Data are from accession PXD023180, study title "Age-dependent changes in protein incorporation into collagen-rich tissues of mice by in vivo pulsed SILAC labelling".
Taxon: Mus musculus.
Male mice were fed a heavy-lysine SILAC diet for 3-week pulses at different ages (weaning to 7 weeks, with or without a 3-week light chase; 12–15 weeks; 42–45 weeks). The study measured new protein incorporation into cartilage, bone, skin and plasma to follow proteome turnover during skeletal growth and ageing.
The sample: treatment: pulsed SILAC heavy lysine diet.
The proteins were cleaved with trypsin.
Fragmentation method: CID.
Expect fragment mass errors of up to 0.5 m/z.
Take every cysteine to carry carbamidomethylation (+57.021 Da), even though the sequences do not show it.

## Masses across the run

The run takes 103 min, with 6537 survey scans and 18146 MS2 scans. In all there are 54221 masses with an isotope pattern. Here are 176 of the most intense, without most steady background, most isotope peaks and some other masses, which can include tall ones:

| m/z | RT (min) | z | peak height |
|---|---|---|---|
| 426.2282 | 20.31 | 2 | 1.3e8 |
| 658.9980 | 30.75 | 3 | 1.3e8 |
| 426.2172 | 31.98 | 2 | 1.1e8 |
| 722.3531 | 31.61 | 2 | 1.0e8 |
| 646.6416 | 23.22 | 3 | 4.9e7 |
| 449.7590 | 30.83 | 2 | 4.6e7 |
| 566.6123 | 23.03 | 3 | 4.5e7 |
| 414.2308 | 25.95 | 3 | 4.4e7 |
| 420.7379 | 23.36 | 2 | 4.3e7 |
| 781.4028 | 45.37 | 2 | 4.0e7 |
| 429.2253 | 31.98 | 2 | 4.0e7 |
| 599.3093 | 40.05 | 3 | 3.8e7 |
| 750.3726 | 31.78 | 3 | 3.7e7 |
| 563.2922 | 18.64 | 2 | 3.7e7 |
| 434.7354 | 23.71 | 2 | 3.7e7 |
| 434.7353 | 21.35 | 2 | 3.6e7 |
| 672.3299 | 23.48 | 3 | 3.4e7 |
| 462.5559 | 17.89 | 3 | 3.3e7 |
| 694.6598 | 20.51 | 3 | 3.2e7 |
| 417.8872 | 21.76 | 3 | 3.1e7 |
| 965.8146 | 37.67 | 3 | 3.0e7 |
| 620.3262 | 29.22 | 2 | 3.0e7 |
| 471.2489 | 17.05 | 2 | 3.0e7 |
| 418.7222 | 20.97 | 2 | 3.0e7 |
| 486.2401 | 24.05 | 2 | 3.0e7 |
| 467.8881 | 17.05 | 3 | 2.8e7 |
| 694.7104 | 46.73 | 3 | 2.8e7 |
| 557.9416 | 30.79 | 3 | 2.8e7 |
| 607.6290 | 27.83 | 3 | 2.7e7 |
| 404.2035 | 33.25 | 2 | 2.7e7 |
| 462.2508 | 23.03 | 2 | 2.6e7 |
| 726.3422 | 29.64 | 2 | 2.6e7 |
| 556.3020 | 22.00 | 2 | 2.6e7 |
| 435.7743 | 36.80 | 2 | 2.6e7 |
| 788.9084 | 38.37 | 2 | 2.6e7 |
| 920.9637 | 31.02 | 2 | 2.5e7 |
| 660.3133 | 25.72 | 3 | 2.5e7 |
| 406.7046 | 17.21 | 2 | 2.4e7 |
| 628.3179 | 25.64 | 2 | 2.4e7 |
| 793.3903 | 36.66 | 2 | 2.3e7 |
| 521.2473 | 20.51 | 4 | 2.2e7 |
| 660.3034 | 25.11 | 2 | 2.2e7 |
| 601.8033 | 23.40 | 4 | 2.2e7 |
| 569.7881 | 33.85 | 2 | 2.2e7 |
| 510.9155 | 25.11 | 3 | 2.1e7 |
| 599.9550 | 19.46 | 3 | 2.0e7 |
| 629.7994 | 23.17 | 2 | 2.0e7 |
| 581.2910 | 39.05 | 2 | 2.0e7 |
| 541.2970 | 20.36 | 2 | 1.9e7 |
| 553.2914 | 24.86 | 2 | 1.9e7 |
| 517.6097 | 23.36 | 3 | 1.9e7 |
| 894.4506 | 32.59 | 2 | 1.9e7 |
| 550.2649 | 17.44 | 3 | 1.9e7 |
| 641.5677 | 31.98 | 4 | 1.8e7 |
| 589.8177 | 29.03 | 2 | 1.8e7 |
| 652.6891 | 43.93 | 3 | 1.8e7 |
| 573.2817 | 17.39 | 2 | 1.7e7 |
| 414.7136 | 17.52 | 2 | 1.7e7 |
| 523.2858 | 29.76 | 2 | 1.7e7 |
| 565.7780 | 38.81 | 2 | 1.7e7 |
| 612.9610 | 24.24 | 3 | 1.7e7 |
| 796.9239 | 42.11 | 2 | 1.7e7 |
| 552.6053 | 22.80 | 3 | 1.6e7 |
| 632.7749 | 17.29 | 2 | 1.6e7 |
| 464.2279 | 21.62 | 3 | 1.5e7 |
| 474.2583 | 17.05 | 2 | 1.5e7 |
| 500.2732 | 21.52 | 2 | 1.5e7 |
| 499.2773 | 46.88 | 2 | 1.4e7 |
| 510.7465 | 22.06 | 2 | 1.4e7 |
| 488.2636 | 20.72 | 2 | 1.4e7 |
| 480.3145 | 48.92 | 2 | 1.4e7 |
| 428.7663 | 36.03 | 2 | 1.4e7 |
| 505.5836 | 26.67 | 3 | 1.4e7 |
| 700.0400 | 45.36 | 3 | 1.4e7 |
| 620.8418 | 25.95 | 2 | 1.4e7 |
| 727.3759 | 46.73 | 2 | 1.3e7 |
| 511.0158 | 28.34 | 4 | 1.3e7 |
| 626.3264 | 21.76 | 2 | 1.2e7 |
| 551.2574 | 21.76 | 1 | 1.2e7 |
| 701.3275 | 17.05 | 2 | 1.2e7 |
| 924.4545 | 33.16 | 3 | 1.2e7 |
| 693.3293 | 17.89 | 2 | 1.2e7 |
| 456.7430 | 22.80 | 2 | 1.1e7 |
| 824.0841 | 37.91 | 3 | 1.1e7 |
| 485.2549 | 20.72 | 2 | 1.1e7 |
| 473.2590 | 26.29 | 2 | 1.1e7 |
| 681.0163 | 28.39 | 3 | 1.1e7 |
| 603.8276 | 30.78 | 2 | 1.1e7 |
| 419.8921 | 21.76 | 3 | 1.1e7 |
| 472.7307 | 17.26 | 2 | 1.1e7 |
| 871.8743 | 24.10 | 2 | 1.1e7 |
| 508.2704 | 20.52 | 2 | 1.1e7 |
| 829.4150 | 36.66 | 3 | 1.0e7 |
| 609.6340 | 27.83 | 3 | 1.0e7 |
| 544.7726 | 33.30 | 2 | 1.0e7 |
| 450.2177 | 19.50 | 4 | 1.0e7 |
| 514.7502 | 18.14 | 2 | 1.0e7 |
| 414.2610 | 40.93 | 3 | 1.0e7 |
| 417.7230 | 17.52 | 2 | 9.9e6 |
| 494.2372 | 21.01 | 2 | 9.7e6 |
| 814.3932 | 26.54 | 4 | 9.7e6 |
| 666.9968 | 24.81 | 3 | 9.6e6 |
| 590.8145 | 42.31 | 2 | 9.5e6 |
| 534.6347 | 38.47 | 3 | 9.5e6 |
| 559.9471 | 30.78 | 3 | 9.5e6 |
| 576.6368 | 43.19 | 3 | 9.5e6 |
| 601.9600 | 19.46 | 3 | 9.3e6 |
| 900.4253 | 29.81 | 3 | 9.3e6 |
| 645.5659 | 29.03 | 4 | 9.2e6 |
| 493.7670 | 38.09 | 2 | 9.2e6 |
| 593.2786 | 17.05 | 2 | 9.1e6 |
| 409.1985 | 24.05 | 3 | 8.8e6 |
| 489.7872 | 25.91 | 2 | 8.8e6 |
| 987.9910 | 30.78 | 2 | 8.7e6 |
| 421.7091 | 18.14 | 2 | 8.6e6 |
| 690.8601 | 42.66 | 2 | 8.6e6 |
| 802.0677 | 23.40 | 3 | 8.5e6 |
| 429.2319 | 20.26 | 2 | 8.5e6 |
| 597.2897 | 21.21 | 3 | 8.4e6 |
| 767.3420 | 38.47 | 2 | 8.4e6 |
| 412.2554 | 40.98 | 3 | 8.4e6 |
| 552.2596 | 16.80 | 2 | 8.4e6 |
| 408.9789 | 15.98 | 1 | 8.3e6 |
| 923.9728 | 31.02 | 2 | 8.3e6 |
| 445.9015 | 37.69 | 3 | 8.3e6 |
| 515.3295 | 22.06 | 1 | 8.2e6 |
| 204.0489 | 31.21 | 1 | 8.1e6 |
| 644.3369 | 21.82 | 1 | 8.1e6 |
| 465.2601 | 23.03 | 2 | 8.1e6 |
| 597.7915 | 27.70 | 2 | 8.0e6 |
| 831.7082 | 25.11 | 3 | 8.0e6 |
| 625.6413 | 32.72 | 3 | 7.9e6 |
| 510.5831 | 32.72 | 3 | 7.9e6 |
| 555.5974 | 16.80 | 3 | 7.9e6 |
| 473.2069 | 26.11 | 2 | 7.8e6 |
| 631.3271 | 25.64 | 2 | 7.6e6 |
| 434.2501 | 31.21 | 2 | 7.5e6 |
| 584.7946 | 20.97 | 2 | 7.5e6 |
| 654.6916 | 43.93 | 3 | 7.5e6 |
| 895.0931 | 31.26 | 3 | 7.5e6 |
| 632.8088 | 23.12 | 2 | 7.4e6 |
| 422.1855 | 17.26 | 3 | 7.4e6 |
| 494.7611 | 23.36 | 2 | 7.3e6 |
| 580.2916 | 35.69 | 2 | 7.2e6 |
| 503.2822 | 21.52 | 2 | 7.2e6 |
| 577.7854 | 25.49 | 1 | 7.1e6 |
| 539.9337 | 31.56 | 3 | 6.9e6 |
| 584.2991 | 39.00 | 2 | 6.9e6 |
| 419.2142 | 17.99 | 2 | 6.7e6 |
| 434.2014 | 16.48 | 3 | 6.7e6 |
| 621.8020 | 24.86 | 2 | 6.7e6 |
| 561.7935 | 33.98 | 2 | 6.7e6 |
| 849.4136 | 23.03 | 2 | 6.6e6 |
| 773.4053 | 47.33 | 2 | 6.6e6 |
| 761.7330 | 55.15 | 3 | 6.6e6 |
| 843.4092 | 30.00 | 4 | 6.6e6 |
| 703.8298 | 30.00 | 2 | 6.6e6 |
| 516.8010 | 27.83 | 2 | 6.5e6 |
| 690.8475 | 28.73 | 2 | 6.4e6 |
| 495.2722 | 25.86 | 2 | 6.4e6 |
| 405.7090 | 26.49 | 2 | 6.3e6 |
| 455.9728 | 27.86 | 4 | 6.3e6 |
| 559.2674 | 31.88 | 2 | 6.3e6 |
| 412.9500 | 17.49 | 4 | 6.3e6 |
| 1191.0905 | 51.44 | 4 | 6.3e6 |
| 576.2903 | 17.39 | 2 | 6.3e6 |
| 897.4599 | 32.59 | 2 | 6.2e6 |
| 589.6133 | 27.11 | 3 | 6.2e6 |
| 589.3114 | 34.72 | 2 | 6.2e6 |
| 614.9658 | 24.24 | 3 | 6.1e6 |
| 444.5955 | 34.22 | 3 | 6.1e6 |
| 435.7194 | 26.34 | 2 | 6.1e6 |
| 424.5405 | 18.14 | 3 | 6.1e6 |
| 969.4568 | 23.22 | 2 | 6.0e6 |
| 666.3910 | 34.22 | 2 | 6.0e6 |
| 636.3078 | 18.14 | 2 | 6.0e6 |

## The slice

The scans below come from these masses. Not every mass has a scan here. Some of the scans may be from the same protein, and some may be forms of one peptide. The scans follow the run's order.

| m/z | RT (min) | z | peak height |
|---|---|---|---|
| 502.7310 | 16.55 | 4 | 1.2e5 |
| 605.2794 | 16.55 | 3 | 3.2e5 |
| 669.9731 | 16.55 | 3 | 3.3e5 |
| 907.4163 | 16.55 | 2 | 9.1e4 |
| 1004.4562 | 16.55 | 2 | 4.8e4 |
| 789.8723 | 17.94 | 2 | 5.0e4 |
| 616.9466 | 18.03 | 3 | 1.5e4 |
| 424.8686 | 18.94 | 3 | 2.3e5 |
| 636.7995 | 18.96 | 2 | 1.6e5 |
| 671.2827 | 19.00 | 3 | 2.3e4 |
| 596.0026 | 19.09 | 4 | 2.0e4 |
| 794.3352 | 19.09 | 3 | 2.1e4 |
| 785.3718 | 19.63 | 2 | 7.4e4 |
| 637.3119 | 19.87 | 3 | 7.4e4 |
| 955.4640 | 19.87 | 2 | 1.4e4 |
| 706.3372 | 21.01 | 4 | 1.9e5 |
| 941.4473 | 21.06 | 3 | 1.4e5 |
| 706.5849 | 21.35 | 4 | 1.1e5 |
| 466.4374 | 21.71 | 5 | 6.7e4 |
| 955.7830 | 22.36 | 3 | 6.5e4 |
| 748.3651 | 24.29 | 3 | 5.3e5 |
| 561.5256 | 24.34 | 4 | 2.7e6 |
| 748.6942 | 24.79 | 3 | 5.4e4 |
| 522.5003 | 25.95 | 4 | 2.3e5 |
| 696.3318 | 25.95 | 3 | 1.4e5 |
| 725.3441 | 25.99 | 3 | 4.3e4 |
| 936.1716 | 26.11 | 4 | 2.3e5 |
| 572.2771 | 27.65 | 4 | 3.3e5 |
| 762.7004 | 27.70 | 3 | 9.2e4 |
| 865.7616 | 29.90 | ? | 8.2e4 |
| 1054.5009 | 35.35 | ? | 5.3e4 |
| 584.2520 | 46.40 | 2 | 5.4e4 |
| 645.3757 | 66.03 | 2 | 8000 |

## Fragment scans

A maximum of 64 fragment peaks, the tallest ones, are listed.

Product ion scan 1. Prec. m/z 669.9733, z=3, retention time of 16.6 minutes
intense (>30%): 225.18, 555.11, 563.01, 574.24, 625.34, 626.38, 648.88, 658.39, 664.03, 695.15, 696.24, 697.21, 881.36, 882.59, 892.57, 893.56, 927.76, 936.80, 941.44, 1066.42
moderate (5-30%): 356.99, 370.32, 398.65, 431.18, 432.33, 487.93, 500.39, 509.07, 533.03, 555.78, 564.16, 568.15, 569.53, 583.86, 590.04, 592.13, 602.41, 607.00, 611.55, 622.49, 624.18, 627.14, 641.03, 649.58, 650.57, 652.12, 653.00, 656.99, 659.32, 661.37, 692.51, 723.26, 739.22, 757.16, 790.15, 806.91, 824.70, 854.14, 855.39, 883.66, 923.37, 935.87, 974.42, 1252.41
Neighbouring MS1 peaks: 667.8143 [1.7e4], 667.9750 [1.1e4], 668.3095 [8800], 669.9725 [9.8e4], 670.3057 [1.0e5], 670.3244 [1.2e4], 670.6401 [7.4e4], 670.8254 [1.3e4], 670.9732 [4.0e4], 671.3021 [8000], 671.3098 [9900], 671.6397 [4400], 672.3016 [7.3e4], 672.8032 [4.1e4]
Candidates, best first:
1) HSGSGHGHGQGQGQAGHQQR | 99%
From: Filaggrin family member 2 (Flg2, A0AAA9WWH7)
Annotated peaks:
431.18 y_3
568.15 y_4
625.34 y_5
696.24 y_6
881.36 y_8
1066.42 y_10
626.38 y_12++
695.15 y_13++
723.26 y_14++
892.57 y_18++
935.87 y_19++
225.18 b_2
563.01 b_6
757.16 b_8
500.39 b_11++
656.99 b_14++
692.51 b_15++
739.22 b_8-H2O
555.11 b_12-H2O++
583.86 b_13-H2O++
664.03 parent-H2O+++

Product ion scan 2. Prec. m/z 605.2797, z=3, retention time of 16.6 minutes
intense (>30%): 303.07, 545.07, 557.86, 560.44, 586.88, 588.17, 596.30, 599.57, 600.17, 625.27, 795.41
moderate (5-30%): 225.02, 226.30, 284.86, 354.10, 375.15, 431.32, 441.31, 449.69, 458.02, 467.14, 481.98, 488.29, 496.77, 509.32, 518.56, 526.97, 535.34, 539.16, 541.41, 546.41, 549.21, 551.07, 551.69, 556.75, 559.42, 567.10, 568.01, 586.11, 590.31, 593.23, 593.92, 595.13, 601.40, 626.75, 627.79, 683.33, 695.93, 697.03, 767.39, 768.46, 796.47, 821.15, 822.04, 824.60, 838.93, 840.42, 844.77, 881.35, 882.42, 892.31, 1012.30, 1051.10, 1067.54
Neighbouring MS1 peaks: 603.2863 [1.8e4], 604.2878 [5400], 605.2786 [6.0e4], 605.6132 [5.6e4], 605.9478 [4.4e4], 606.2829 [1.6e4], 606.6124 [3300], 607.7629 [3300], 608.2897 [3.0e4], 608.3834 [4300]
Candidates, best first:
1) HSGSGHGQGQGQAGHQQR | 99%
From: Filaggrin family member 2 (Flg2, A0AAA9WWH7)
Annotated peaks:
303.07 y_2
431.32 y_3
625.27 y_5
881.35 y_8
441.31 y_8++
626.75 y_12++
795.41 y_16++
838.93 y_17++
225.02 b_2
467.14 b_10++
595.13 b_13++
545.07 b_6-H2O
599.57 parent-H2O+++

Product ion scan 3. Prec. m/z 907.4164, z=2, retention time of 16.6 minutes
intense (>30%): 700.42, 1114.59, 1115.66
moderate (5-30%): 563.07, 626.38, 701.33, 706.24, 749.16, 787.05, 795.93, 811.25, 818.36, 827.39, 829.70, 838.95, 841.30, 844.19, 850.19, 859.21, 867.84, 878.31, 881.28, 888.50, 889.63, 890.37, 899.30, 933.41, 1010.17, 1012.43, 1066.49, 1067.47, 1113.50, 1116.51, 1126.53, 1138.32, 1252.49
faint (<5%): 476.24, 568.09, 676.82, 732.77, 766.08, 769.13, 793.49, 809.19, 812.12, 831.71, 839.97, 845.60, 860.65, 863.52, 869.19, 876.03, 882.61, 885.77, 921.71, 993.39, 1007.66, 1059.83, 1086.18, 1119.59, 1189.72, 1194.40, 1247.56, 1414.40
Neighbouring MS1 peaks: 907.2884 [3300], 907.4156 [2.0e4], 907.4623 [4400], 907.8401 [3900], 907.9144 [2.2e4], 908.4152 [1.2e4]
Candidates, best first:
1) HSGSGHGQGQGQAGHQQR | 90%
From: Filaggrin family member 2 (Flg2, A0AAA9WWH7)
Annotated peaks:
881.28 y_8
1066.49 y_10
933.41 b_10
863.52 y_8-H2O

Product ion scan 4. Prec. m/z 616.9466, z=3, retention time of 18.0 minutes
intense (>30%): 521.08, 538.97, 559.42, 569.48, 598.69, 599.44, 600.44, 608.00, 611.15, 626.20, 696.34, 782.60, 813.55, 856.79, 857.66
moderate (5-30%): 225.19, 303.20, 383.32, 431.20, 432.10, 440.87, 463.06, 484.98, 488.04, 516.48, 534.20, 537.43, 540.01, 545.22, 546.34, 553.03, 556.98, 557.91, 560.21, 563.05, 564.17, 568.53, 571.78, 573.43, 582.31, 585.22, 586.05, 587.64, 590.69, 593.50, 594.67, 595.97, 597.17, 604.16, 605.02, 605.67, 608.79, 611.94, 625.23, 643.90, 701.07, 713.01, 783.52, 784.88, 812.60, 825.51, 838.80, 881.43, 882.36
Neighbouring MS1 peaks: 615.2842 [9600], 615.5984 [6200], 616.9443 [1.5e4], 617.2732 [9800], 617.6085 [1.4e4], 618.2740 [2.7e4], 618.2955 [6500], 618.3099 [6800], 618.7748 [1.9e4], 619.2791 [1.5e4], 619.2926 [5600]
Candidates, best first:
1) HSGSGHGYGQGQAGHQQR | 99%
From: Filaggrin family member 2 (Flg2, A0AAA9WWH7)
Annotated peaks:
303.20 y_2
431.20 y_3
625.23 y_5
696.34 y_6
881.43 y_8
643.90 y_12++
856.79 y_17++
225.19 b_2
484.98 b_10++
545.22 b_6-H2O
611.15 parent-H2O+++

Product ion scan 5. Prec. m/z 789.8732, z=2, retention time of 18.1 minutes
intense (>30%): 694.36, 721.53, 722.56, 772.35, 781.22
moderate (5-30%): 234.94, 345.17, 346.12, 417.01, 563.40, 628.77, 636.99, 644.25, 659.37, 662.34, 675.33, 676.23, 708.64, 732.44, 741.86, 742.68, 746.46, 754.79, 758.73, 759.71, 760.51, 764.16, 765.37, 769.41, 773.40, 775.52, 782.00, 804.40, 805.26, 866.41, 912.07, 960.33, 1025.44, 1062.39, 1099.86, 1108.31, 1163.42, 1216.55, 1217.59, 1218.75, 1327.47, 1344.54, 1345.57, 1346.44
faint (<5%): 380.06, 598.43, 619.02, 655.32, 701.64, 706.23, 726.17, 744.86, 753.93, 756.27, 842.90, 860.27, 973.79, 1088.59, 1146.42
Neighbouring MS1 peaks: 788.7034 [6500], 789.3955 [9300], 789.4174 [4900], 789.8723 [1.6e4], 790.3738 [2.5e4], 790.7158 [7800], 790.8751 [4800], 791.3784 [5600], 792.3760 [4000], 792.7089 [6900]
Candidates, best first:
1) HPQAGQGQPSQSGSGR | 90%
From: Filaggrin family member 2 (Flg2, A0AAA9WWH7)
Annotated peaks:
775.52 y_8
1216.55 y_13
1344.54 y_14
721.53 y_15++
234.94 b_2
676.23 b_7
804.40 b_8
345.17 b_3-H2O
417.01 b_4-NH3
659.37 b_7-NH3
781.22 parent-H2O++

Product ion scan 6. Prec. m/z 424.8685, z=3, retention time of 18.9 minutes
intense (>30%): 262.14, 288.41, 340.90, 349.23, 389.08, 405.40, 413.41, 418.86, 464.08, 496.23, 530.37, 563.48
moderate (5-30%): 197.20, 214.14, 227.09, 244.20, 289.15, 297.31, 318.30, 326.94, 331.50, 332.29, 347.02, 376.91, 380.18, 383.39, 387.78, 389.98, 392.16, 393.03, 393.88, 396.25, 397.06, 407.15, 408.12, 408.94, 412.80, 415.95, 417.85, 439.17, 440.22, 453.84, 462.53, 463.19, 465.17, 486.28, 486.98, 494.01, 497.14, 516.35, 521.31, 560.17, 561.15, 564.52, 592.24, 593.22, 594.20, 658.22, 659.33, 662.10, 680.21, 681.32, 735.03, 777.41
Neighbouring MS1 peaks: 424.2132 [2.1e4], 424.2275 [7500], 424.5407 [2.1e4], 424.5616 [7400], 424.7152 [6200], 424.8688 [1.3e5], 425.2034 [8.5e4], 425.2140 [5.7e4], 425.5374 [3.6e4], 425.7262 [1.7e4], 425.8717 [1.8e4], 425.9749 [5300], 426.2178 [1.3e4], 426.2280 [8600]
Candidates, best first:
1) GRPEGPSQDSSR | 99%
From: Filaggrin family member 2 (Flg2, A0AAA9WWH7)
Annotated peaks:
262.14 y_2
349.23 y_3
464.08 y_4
592.24 y_5
389.08 y_7++
530.37 y_10++
214.14 b_2
405.40 b_8++
462.53 b_9++
453.84 b_9-H2O++
418.86 parent-H2O+++
465.17 y_4 13C

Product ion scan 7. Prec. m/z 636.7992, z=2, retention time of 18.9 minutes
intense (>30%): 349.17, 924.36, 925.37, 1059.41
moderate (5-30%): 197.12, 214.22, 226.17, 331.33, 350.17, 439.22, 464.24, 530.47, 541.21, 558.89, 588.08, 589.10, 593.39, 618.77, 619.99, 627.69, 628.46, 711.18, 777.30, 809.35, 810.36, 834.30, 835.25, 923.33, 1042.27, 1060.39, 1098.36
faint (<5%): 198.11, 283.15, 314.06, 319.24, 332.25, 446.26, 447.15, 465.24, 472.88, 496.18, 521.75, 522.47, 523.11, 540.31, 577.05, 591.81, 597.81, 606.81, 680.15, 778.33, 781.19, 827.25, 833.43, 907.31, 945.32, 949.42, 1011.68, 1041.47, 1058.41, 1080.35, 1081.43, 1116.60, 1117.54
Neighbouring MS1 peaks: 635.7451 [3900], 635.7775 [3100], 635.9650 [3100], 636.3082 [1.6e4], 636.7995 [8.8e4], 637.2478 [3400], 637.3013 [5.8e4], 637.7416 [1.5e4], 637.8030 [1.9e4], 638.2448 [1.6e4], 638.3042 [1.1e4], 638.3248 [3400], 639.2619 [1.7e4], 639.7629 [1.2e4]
Candidates, best first:
1) GRPQGPSQ[+0.9840]DSSR | 98%
From: Filaggrin family member 2 (Flg2, A0AAA9WWH7)
Annotated peaks:
349.17 y_3
464.24 y_4
680.15 y_6
777.30 y_7
834.30 y_8
1059.41 y_10
530.47 y_10++
214.22 b_2
439.22 b_4
496.18 b_5
809.35 b_8
924.36 b_9
1098.36 b_11
446.26 y_4-H2O
447.15 y_4-NH3
945.32 y_9-NH3
1041.47 y_10-H2O
197.12 b_2-NH3
907.31 b_9-NH3
1080.35 b_11-H2O
1081.43 b_11-NH3
283.15 a_3
627.69 parent-H2O++
350.17 y_3 13C
465.24 y_4 13C
778.33 y_7 13C
810.36 b_8 13C
835.25 y_8 13C
925.37 b_9 13C
1060.39 y_10 13C

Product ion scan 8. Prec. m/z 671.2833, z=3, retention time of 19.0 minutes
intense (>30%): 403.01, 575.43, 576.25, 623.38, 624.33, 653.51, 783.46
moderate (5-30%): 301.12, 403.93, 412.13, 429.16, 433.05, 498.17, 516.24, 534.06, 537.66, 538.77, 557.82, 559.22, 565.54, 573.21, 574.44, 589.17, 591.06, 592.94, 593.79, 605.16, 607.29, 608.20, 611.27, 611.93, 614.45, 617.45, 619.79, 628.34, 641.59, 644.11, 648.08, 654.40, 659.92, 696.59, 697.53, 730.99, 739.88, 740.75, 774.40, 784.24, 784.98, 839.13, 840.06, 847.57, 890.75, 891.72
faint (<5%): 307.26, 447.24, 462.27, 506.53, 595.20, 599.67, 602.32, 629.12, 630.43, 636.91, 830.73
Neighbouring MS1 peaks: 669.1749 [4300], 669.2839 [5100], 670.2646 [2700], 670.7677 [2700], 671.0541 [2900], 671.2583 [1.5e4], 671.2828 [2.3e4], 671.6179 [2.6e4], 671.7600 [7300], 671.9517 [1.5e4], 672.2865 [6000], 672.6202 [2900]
Candidates, best first:
1) SGSSQSSGLEEHGSSSHQSH | 90%
From: Filaggrin family member 2 (Flg2, A0AAA9WWH7)
Annotated peaks:
595.20 y_5
611.27 y_11++
696.59 y_13++
739.88 y_14++
783.46 y_15++
847.57 y_16++
565.54 y_16+++
890.75 y_17++
623.38 y_18+++
447.24 b_5
619.79 b_19+++
301.12 b_4-H2O
429.16 b_5-H2O
516.24 b_6-H2O or b_11-H2O++
774.40 b_9-NH3 or y_15-H2O++

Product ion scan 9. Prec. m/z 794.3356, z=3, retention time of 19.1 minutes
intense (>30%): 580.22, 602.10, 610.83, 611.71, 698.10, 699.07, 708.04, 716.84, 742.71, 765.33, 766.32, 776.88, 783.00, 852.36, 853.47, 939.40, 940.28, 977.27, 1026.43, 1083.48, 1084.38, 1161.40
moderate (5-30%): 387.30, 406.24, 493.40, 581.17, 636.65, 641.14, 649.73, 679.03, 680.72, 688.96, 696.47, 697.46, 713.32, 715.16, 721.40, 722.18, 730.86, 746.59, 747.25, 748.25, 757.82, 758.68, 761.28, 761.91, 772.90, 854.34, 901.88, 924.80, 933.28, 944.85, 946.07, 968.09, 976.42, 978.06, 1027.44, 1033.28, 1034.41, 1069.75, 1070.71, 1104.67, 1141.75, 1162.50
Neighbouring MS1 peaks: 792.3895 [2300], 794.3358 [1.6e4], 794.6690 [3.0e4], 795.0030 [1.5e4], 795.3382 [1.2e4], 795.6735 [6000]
Candidates, best first:
1) VGSGQSCHYGQHGSSSGQSSSSGR | 99%
From: Filaggrin family member 2 (Flg2, A0AAA9WWH7)
Annotated peaks:
406.24 y_4
580.22 y_6
765.33 y_8
852.36 y_9
939.40 y_10
1026.43 y_11
1083.48 y_12
610.83 y_13++
853.47 y_17++
933.28 y_18++
977.27 y_19++
1069.75 y_21++
1141.75 y_23++
976.42 b_9
1161.40 b_11
649.73 b_12++
944.85 b_19++
581.17 y_6 13C
940.28 y_10 13C
1027.44 y_11 13C
1084.38 y_12 13C
1162.50 b_11 13C

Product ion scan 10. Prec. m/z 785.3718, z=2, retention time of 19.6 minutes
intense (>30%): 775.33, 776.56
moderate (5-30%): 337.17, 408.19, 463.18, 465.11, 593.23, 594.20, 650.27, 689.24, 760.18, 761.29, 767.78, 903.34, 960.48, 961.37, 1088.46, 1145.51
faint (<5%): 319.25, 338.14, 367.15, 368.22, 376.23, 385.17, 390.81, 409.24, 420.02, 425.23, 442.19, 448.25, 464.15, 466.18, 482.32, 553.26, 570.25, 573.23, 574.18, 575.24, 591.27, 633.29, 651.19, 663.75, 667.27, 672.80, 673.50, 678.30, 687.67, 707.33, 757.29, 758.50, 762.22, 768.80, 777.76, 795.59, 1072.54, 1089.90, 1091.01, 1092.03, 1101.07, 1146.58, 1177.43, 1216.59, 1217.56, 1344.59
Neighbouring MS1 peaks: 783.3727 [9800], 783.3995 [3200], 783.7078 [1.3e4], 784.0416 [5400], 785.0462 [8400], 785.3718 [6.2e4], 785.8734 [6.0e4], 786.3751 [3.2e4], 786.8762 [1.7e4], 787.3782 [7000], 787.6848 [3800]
Candidates, best first:
1) QPQAGQGQPSQSGSGR | 99%
From: Filaggrin family member 2 (Flg2, A0AAA9WWH7)
Annotated peaks:
319.25 y_3
376.23 y_4
463.18 y_5
591.27 y_6
678.30 y_7
775.33 y_8
903.34 y_9
960.48 y_10
1088.46 y_11
1145.51 y_12
1216.59 y_13
1344.59 y_14
672.80 y_14++
425.23 b_4
482.32 b_5
667.27 b_7
757.29 y_8-H2O
337.17 b_3-NH3
408.19 b_4-NH3
465.11 b_5-NH3
593.23 b_6-NH3
650.27 b_7-NH3
1177.43 b_12-NH3
776.56 parent-H2O++
409.24 b_4-NH3 13C
466.18 b_5-NH3 13C
594.20 b_6-NH3 13C
651.19 b_7-NH3 13C
961.37 y_10 13C
1146.58 y_12 13C
1217.56 y_13 13C

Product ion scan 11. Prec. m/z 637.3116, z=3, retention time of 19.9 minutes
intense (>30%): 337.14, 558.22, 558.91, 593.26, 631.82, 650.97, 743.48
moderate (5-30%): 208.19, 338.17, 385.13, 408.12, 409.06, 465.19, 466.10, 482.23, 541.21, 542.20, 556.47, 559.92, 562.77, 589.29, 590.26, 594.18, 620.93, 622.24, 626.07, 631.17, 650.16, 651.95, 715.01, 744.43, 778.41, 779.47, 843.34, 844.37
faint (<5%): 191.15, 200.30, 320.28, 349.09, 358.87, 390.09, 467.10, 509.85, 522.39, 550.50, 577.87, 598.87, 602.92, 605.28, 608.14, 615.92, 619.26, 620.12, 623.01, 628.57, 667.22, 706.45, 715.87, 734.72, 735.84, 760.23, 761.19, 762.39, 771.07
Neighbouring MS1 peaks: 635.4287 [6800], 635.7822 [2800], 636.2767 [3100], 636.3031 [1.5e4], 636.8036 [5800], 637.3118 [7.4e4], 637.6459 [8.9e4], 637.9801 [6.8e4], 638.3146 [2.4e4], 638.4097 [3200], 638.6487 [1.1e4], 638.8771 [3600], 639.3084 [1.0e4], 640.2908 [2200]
Relative to scan 10, this peptide measures about 340.18 Da heavier. Recurring here: scan 10's b_5 and b_7. Shifted by that mass, divided by the ion's charge: that scan's y_14++ to 843.34 (y_17++ here).
Candidates, best first:
1) QPQAGQGQPSQSGSGRSPR | 99%
From: Filaggrin family member 2 (Flg2, A0AAA9WWH7)
Annotated peaks:
509.85 y_10++
558.22 y_11++
650.97 y_13++
715.01 y_14++
743.48 y_15++
843.34 y_17++
482.23 b_5
667.22 b_7
337.14 b_3-NH3
408.12 b_4-NH3
465.19 b_5-NH3
593.26 b_6-NH3
778.41 b_8-NH3
466.10 b_5-NH3 13C
594.18 b_6-NH3 13C

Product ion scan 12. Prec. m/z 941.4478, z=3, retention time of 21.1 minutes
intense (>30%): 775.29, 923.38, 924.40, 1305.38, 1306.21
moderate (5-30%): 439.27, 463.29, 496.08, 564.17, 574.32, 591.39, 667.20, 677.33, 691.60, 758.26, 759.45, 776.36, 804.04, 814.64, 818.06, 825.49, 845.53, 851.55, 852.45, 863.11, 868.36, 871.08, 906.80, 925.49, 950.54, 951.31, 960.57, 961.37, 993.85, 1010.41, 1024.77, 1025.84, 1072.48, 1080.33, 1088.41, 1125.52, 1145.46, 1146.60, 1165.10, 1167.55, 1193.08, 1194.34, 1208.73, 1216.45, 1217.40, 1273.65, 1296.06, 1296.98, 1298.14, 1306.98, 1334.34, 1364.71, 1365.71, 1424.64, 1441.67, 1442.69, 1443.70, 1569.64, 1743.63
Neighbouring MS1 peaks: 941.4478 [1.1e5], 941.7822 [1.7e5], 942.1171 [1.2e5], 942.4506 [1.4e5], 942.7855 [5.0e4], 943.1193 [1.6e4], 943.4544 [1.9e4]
Compared with scan 10, the neutral mass is about 1252.59 Da heavier. Recurring here: that scan's y_5, y_6, y_8, y_11, y_12 and y_13.
Candidates, best first:
1) GRPQGPSQDSSRQPQAGQGQPSQSGSGR | 99%
From: Filaggrin family member 2 (Flg2, A0AAA9WWH7)
Annotated peaks:
463.29 y_5
591.39 y_6
775.29 y_8
1088.41 y_11
1145.46 y_12
1216.45 y_13
1441.67 y_15
1569.64 y_16
906.80 y_18++
950.54 y_19++
1072.48 y_21++
1305.38 y_26++
439.27 b_4
496.08 b_5
923.38 b_9
1010.41 b_10
691.60 b_13++
804.04 b_15++
868.36 b_17++
960.57 b_19++
1024.77 b_20++
758.26 y_8-NH3
1424.64 y_15-NH3
1080.33 b_11-NH3
759.45 y_8-NH3 13C
776.36 y_8 13C
924.40 b_9 13C
1146.60 y_12 13C
1217.40 y_13 13C

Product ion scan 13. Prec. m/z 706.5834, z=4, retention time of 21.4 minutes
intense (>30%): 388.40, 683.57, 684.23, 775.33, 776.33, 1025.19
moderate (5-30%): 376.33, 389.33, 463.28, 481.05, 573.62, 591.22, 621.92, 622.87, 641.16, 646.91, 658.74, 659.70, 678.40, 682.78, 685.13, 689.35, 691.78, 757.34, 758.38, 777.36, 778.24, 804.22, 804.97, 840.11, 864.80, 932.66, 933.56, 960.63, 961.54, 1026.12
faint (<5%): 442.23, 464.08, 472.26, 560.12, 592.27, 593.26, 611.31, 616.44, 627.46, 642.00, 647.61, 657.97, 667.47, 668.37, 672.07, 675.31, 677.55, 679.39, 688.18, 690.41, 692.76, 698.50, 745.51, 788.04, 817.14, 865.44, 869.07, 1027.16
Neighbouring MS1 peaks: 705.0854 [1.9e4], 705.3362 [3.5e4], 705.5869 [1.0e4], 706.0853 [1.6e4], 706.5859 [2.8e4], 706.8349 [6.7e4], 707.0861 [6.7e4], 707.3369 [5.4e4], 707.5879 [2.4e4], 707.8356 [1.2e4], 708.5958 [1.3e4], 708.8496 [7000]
Candidates, best first:
1) GRPQGPSQDSSRQ[+0.9840]PQAGQGQPSQSGSGR | 35%
2) GRPQGPSQ[+0.9840]DSSRQPQAGQGQPSQSGSGR | 25%
3) GRPQGPSQDSSRQPQ[+0.9840]AGQGQPSQSGSGR | 15%
4) GRPQ[+0.9840]GPSQDSSRQPQAGQGQPSQSGSGR | 10%
From: Filaggrin family member 2 (Flg2, A0AAA9WWH7)
Annotated peaks (first sequence):
376.33 y_4
463.28 y_5
591.22 y_6
678.40 y_7
775.33 y_8
388.40 y_8++
960.63 y_10
691.78 b_13++
932.66 b_18++
1025.19 b_20++
573.62 y_12++ or b_17-H2O+++
679.39 y_7 13C
776.33 y_8 13C

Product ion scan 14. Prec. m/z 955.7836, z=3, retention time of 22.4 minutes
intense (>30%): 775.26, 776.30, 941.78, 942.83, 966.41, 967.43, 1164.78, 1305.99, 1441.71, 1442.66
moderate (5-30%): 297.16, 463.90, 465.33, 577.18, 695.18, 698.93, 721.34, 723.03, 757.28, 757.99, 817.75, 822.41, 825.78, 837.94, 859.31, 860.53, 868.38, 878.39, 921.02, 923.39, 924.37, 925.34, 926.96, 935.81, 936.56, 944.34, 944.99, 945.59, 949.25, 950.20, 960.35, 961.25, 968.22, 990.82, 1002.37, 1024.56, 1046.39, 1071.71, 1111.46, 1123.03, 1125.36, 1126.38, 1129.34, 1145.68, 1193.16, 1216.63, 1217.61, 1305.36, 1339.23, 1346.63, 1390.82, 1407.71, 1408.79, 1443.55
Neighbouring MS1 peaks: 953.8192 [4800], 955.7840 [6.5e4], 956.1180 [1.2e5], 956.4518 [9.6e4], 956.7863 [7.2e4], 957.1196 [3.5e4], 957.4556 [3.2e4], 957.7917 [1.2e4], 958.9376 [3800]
Candidates, best first:
1) [+43.0058]-GRPQGPSQDSSRQPQAGQGQPSQSGSGR | 35%
From: Filaggrin family member 2 (Flg2, A0AAA9WWH7), if the peptide is right
Annotated peaks:
775.26 y_8
960.35 y_10
1145.68 y_12
1216.63 y_13
1441.71 y_15
721.34 y_15++
1305.36 y_26++
966.41 b_9
825.78 b_15++
1046.39 b_20++
757.28 y_8-H2O
967.43 b_9 13C
1217.61 y_13 13C

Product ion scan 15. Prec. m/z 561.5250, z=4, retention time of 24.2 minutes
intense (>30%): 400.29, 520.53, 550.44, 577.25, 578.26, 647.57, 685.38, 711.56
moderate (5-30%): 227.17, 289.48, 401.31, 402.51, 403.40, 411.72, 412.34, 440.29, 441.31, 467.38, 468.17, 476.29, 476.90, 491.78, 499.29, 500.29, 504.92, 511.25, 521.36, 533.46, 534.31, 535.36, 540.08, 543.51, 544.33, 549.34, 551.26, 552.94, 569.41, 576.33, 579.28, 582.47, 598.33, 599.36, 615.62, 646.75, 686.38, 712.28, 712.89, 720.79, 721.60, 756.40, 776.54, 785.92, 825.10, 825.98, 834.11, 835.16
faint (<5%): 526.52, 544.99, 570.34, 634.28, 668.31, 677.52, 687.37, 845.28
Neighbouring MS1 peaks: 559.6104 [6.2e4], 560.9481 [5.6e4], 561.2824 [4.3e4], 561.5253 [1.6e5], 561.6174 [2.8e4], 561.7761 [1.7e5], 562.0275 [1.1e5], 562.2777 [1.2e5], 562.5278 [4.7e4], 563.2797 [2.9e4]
Candidates, best first:
1) RSPVHPESSEGEEHSVVPQR | 99%
From: Filaggrin family member 2 (Flg2, A0AAA9WWH7)
Annotated peaks:
400.29 y_3
499.29 y_4
598.33 y_5
685.38 y_6
411.72 y_7++
476.29 y_8++
569.41 y_10++
677.52 y_12++
720.79 y_13++
834.11 y_15++
440.29 b_4
577.25 b_5
646.75 b_12++
711.56 b_13++
520.53 b_14+++
615.62 b_17+++
227.17 b_2-NH3
549.34 a_5 or b_15+++
582.47 b_11++ or b_16+++
401.31 y_3 13C
441.31 b_4 13C
500.29 y_4 13C
578.26 b_5 13C
599.36 y_5 13C
686.38 y_6 13C

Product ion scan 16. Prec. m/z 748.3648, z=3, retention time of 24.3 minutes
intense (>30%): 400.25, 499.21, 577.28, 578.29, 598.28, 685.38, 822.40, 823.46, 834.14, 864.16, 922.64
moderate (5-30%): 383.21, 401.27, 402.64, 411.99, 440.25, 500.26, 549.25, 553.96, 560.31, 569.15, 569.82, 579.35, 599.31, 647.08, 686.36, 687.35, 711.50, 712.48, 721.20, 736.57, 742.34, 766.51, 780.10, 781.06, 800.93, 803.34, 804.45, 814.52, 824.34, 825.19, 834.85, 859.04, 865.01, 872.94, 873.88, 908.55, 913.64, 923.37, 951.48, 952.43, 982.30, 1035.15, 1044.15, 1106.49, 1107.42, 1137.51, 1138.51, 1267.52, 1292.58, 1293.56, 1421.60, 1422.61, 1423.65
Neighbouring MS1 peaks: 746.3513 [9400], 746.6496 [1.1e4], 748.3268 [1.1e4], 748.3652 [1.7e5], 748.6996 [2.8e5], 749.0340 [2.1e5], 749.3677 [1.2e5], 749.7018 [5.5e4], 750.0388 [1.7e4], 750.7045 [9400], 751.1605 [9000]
The same neutral mass as scan 15, in a different charge state and at about the same time. Recurring here: that scan's y_3, y_4, y_5, y_6, y_7++, y_10++, y_13++ and y_15++.
Candidates, best first:
1) RSPVHPESSEGEEHSVVPQR | 99%
From: Filaggrin family member 2 (Flg2, A0AAA9WWH7)
Annotated peaks:
400.25 y_3
499.21 y_4
598.28 y_5
685.38 y_6
822.40 y_7
411.99 y_7++
951.48 y_8
1137.51 y_10
569.15 y_10++
721.20 y_13++
834.14 y_15++
1044.15 y_19++
440.25 b_4
577.28 b_5
803.34 b_7
1106.49 b_10
553.96 b_10++
1292.58 b_12
647.08 b_12++
1421.60 b_13
711.50 b_13++
780.10 b_14++
823.46 b_15++
872.94 b_16++
922.64 b_17++
383.21 y_3-NH3
1422.61 y_13-H2O
814.52 b_15-H2O++
913.64 b_17-H2O++
549.25 a_5 or b_15+++
560.31 y_10-H2O++ or b_5-NH3
1035.15 b_19++ or y_19-H2O++
742.34 parent-H2O+++
401.27 y_3 13C
500.26 y_4 13C
578.29 b_5 13C
599.31 y_5 13C
686.36 y_6 13C
1107.42 b_10 13C
1138.51 y_10 13C
1293.56 b_12 13C

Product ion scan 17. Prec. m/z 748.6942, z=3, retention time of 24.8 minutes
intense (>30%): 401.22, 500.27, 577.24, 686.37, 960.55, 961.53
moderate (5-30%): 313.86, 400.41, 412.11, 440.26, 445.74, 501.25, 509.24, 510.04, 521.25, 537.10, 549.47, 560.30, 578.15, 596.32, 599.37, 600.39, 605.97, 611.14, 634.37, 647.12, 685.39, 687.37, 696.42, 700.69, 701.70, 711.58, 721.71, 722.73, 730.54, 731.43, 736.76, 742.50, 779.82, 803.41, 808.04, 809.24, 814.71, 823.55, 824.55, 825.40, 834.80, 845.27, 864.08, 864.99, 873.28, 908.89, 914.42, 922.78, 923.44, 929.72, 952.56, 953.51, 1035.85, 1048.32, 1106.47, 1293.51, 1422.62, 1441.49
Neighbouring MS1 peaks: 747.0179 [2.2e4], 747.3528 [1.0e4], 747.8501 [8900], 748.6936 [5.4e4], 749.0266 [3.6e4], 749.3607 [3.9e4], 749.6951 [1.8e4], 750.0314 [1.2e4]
Candidates, best first:
1) RSPVHPESSEGEEHSVVPER | 99%
From: Filaggrin family member 2 (Flg2, A0AAA9WWH7)
Annotated peaks:
401.22 y_3
500.27 y_4
599.37 y_5
686.37 y_6
634.37 y_11++
721.71 y_13++
834.80 y_15++
440.26 b_4
577.24 b_5
803.41 b_7
445.74 b_8++
1106.47 b_10
647.12 b_12++
711.58 b_13++
779.82 b_14++
560.30 b_5-NH3
864.08 b_16-H2O++
823.55 b_15++ or y_7
952.56 y_8 or y_17++
501.25 y_4 13C
578.15 b_5 13C
600.39 y_5 13C
687.37 y_6 13C

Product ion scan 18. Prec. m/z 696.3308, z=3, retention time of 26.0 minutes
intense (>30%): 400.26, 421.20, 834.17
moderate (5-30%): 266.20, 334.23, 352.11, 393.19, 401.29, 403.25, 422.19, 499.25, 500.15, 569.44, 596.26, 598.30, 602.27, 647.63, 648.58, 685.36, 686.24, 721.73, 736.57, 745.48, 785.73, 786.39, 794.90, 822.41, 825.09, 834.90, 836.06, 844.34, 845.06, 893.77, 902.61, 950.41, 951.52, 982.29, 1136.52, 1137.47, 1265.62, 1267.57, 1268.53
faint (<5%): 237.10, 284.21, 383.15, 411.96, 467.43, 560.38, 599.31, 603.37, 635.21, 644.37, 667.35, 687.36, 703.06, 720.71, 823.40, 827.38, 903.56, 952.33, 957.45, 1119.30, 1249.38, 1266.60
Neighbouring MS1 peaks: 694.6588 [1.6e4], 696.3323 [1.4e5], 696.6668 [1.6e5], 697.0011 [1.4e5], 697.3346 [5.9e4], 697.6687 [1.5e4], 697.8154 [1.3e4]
Against scan 15, this peptide measures about 156.10 Da lighter. The peaks in common include that scan's y_3, y_4, y_5, y_6, y_10++, y_13++ and y_15++. Moved by the same mass: that scan's b_4 to 284.21 (b_3 here), b_5 to 421.20 (b_4 here).
Candidates, best first:
1) SPVHPESSEGEEHSVVPQR | 99%
From: Filaggrin family member 2 (Flg2, A0AAA9WWH7)
Annotated peaks:
400.26 y_3
499.25 y_4
598.30 y_5
685.36 y_6
822.41 y_7
951.52 y_8
569.44 y_10++
720.71 y_13++
834.17 y_15++
902.61 y_16++
602.27 y_16+++
284.21 b_3
421.20 b_4
950.41 b_9
1136.52 b_11
1265.62 b_12
745.48 b_14++
794.90 b_15++
844.34 b_16++
383.15 y_3-NH3
825.09 y_15-H2O++
266.20 b_3-H2O
403.25 b_4-H2O
393.19 a_4
401.29 y_3 13C
422.19 b_4 13C
500.15 y_4 13C
599.31 y_5 13C
686.24 y_6 13C
823.40 y_7 13C
952.33 y_8 13C

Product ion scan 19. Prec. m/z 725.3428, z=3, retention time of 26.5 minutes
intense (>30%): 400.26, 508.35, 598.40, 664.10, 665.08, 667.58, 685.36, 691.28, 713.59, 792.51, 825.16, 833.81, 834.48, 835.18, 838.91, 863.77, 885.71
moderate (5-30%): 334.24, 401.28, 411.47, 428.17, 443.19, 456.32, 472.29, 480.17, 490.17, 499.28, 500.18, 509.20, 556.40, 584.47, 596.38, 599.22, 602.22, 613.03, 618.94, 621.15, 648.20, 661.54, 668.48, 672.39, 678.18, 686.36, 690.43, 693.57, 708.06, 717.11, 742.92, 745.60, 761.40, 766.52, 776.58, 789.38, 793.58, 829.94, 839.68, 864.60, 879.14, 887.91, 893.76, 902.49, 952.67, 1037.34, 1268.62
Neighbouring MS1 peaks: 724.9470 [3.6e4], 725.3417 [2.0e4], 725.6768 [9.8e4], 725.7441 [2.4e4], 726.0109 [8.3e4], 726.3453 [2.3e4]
Relative to scan 18, the neutral mass is about 87.04 Da heavier. Recurring here: that scan's y_3, y_4, y_5, y_6, y_15++ and y_16++. Moved by the same mass, divided by the ion's charge: scan 18's b_4 to 508.35 (b_5 here), b_16++ to 887.91 (b_17++ here).
Candidates, best first:
1) SSPVHPESSEGEEHSVVPQR | 90%
From: Filaggrin family member 2 (Flg2, A0AAA9WWH7)
Annotated peaks:
400.26 y_3
499.28 y_4
598.40 y_5
685.36 y_6
833.81 y_15++
902.49 y_16++
508.35 b_5
411.47 b_8++
745.60 b_14++
887.91 b_17++
879.14 b_17-H2O++
667.58 y_18+++ or b_19+++
401.28 y_3 13C
509.20 b_5 13C
599.22 y_5 13C
686.36 y_6 13C

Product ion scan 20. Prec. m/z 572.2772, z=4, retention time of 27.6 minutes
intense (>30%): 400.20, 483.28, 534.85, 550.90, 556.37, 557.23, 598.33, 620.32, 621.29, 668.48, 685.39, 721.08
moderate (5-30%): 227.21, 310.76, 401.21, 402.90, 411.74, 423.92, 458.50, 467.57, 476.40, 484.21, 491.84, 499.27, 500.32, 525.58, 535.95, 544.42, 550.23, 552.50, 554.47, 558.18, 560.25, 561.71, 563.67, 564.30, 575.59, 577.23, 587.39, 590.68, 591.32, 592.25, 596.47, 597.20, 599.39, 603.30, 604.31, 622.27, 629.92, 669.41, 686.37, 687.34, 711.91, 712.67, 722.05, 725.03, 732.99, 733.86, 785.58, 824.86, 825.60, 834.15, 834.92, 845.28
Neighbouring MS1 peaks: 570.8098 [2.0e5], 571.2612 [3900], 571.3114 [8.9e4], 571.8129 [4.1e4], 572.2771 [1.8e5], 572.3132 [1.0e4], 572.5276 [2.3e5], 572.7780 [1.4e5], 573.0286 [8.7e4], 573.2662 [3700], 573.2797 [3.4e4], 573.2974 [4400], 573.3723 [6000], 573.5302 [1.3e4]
Compared with scan 16, the neutral mass is about 43.01 Da heavier. Recurring here: scan 16's y_3, y_4, y_5, y_6, y_7++, y_13++ and y_15++. Moved by the same mass, divided by the ion's charge: scan 16's b_4 to 483.28, b_5 to 620.32, b_12++ to 668.48, b_13++ to 732.99.
Candidates, best first:
1) [+43.0058]-RSPVHPESSEGEEHSVVPQR | 80%
From: Filaggrin family member 2 (Flg2, A0AAA9WWH7), if the peptide is right
Annotated peaks:
400.20 y_3
499.27 y_4
598.33 y_5
685.39 y_6
411.74 y_7++
476.40 y_8++
721.08 y_13++
785.58 y_14++
834.15 y_15++
556.37 y_15+++
483.28 b_4
620.32 b_5
310.76 b_5++
423.92 b_7++
668.48 b_12++
732.99 b_13++
534.85 b_14+++
560.25 y_10-H2O++
824.86 y_15-H2O++
603.30 b_5-NH3
401.21 y_3 13C
484.21 b_4 13C
500.32 y_4 13C
599.39 y_5 13C
604.31 b_5-NH3 13C
621.29 b_5 13C
686.37 y_6 13C

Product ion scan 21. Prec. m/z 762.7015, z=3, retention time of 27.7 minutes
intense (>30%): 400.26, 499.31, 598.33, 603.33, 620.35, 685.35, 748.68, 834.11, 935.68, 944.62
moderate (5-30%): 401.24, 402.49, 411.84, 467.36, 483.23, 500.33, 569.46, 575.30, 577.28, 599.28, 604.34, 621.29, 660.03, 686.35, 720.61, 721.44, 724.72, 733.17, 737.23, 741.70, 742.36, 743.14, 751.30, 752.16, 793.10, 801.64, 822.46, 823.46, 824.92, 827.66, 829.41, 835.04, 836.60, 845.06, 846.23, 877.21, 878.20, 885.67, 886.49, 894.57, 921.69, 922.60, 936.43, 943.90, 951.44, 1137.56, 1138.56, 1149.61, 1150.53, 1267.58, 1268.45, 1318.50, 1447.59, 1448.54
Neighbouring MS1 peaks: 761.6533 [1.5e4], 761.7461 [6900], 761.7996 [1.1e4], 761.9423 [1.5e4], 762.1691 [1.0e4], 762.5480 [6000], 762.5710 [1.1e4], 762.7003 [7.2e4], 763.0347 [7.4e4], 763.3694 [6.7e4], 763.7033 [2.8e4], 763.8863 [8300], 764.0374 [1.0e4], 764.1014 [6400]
Compared with scan 16, the neutral mass is about 43.01 Da heavier. Recurring here: that scan's y_5, y_6, y_7, y_7++, y_8, y_10, y_10++ and y_15++. Moved by the same mass, divided by the ion's charge: that scan's b_4 to 483.23, b_5 to 620.35, b_10 to 1149.61, b_10++ to 575.30, b_13++ to 733.17.
Candidates, best first:
1) [+43.0058]-RSPVHPESSEGEEHSVVPQR | 75%
From: Filaggrin family member 2 (Flg2, A0AAA9WWH7), if the peptide is right
Annotated peaks:
400.26 y_3
499.31 y_4
598.33 y_5
685.35 y_6
822.46 y_7
411.84 y_7++
951.44 y_8
1137.56 y_10
569.46 y_10++
720.61 y_13++
834.11 y_15++
483.23 b_4
620.35 b_5
467.36 b_8++
1149.61 b_10
575.30 b_10++
733.17 b_13++
801.64 b_14++
845.06 b_15++
894.57 b_16++
943.90 b_17++
824.92 y_15-H2O++
603.33 b_5-NH3
829.41 b_7-NH3
401.24 y_3 13C
500.33 y_4 13C
599.28 y_5 13C
604.34 b_5-NH3 13C
621.29 b_5 13C
686.35 y_6 13C
823.46 y_7 13C
1138.56 y_10 13C

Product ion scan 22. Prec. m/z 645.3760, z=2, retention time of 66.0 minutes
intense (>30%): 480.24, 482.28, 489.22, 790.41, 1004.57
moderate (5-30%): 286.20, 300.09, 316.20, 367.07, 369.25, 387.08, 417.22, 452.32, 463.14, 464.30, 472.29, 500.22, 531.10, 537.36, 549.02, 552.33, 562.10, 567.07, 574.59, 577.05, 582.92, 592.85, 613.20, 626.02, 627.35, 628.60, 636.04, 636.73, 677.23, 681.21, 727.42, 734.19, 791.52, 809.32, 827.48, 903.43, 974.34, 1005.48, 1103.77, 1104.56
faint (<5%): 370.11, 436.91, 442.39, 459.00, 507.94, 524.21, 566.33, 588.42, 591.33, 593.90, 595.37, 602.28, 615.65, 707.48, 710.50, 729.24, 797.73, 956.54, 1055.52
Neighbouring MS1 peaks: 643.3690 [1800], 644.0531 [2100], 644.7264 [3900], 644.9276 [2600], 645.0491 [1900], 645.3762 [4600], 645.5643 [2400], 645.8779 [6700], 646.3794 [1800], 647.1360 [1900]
Candidates, best first:
1) SVVTIIDVFYK[+6.0201] | 99%
From: Filaggrin family member 2 (Flg2, A0AAA9WWH7)
Annotated peaks:
316.20 y_2
463.14 y_3
562.10 y_4
677.23 y_5
790.41 y_6
903.43 y_7
452.32 y_7++
1004.57 y_8
1103.77 y_9
552.33 y_9++
286.20 b_3
387.08 b_4
500.22 b_5
613.20 b_6
827.48 b_8
974.34 b_9
369.25 b_4-H2O
482.28 b_5-H2O
595.37 b_6-H2O
809.32 b_8-H2O
956.54 b_9-H2O
791.52 y_6 13C
1005.48 y_8 13C

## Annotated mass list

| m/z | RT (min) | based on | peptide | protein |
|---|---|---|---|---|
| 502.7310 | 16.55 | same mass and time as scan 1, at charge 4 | HSGSGHGHGQGQGQAGHQQR | Flg2 |
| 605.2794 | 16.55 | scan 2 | HSGSGHGQGQGQAGHQQR | Flg2 |
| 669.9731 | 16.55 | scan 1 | HSGSGHGHGQGQGQAGHQQR | Flg2 |
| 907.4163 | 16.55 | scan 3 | HSGSGHGQGQGQAGHQQR | Flg2 |
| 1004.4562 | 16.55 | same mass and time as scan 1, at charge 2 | HSGSGHGHGQGQGQAGHQQR | Flg2 |
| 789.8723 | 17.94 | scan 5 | HPQAGQGQPSQSGSGR | Flg2 |
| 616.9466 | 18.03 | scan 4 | HSGSGHGYGQGQAGHQQR | Flg2 |
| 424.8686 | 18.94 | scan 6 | GRPEGPSQDSSR | Flg2 |
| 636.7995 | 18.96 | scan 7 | GRPQGPSQ[+0.9840]DSSR | Flg2 |
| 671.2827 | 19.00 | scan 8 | SGSSQSSGLEEHGSSSHQSH | Flg2 |
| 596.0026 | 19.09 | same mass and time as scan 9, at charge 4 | VGSGQSCHYGQHGSSSGQSSSSGR | Flg2 |
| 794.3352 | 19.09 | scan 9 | VGSGQSCHYGQHGSSSGQSSSSGR | Flg2 |
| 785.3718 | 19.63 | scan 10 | QPQAGQGQPSQSGSGR | Flg2 |
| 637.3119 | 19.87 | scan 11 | QPQAGQGQPSQSGSGRSPR | Flg2 |
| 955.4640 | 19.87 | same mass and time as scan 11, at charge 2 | QPQAGQGQPSQSGSGRSPR | Flg2 |
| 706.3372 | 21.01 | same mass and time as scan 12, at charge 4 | GRPQGPSQDSSRQPQAGQGQPSQSGSGR | Flg2 |
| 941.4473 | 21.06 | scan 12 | GRPQGPSQDSSRQPQAGQGQPSQSGSGR | Flg2 |
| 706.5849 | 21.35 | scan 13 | GRPQGPSQDSSRQ[+0.9840]PQAGQGQPSQSGSGR (site uncertain) | Flg2 |
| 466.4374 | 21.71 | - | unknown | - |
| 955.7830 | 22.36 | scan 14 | [+43.0058]-GRPQGPSQDSSRQPQAGQGQPSQSGSGR (only a guess) | Flg2, if the peptide is right |
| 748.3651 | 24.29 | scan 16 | RSPVHPESSEGEEHSVVPQR | Flg2 |
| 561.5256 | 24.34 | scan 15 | RSPVHPESSEGEEHSVVPQR | Flg2 |
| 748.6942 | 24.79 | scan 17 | RSPVHPESSEGEEHSVVPER | Flg2 |
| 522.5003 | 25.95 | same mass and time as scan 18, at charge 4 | SPVHPESSEGEEHSVVPQR | Flg2 |
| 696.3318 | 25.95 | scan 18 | SPVHPESSEGEEHSVVPQR | Flg2 |
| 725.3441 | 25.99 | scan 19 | SSPVHPESSEGEEHSVVPQR | Flg2 |
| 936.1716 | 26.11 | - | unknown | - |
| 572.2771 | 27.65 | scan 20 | [+43.0058]-RSPVHPESSEGEEHSVVPQR (uncertain) | Flg2, if the peptide is right |
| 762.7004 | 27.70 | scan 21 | [+43.0058]-RSPVHPESSEGEEHSVVPQR (uncertain) | Flg2, if the peptide is right |
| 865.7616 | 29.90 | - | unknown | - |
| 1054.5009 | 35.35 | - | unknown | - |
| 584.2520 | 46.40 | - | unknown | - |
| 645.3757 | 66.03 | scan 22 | SVVTIIDVFYK[+6.0201] | Flg2 |

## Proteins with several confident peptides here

- Scans 1, 2, 3, 4, 5, 6, 7, 8, 9, 10, 11, 12, 13, 15, 16, 17, 18, 19 and 22: 16 peptides of Filaggrin family member 2 (Flg2, A0AAA9WWH7). These scans cover residues 7-17, 473-496, 512-531, 984-995, 1062-1132, 1327-1346, 1739-1756, 4660-4687, 4691-4710 and 4869-4886 of its 6708 residues. Scans 14, 20 and 21 may belong here too.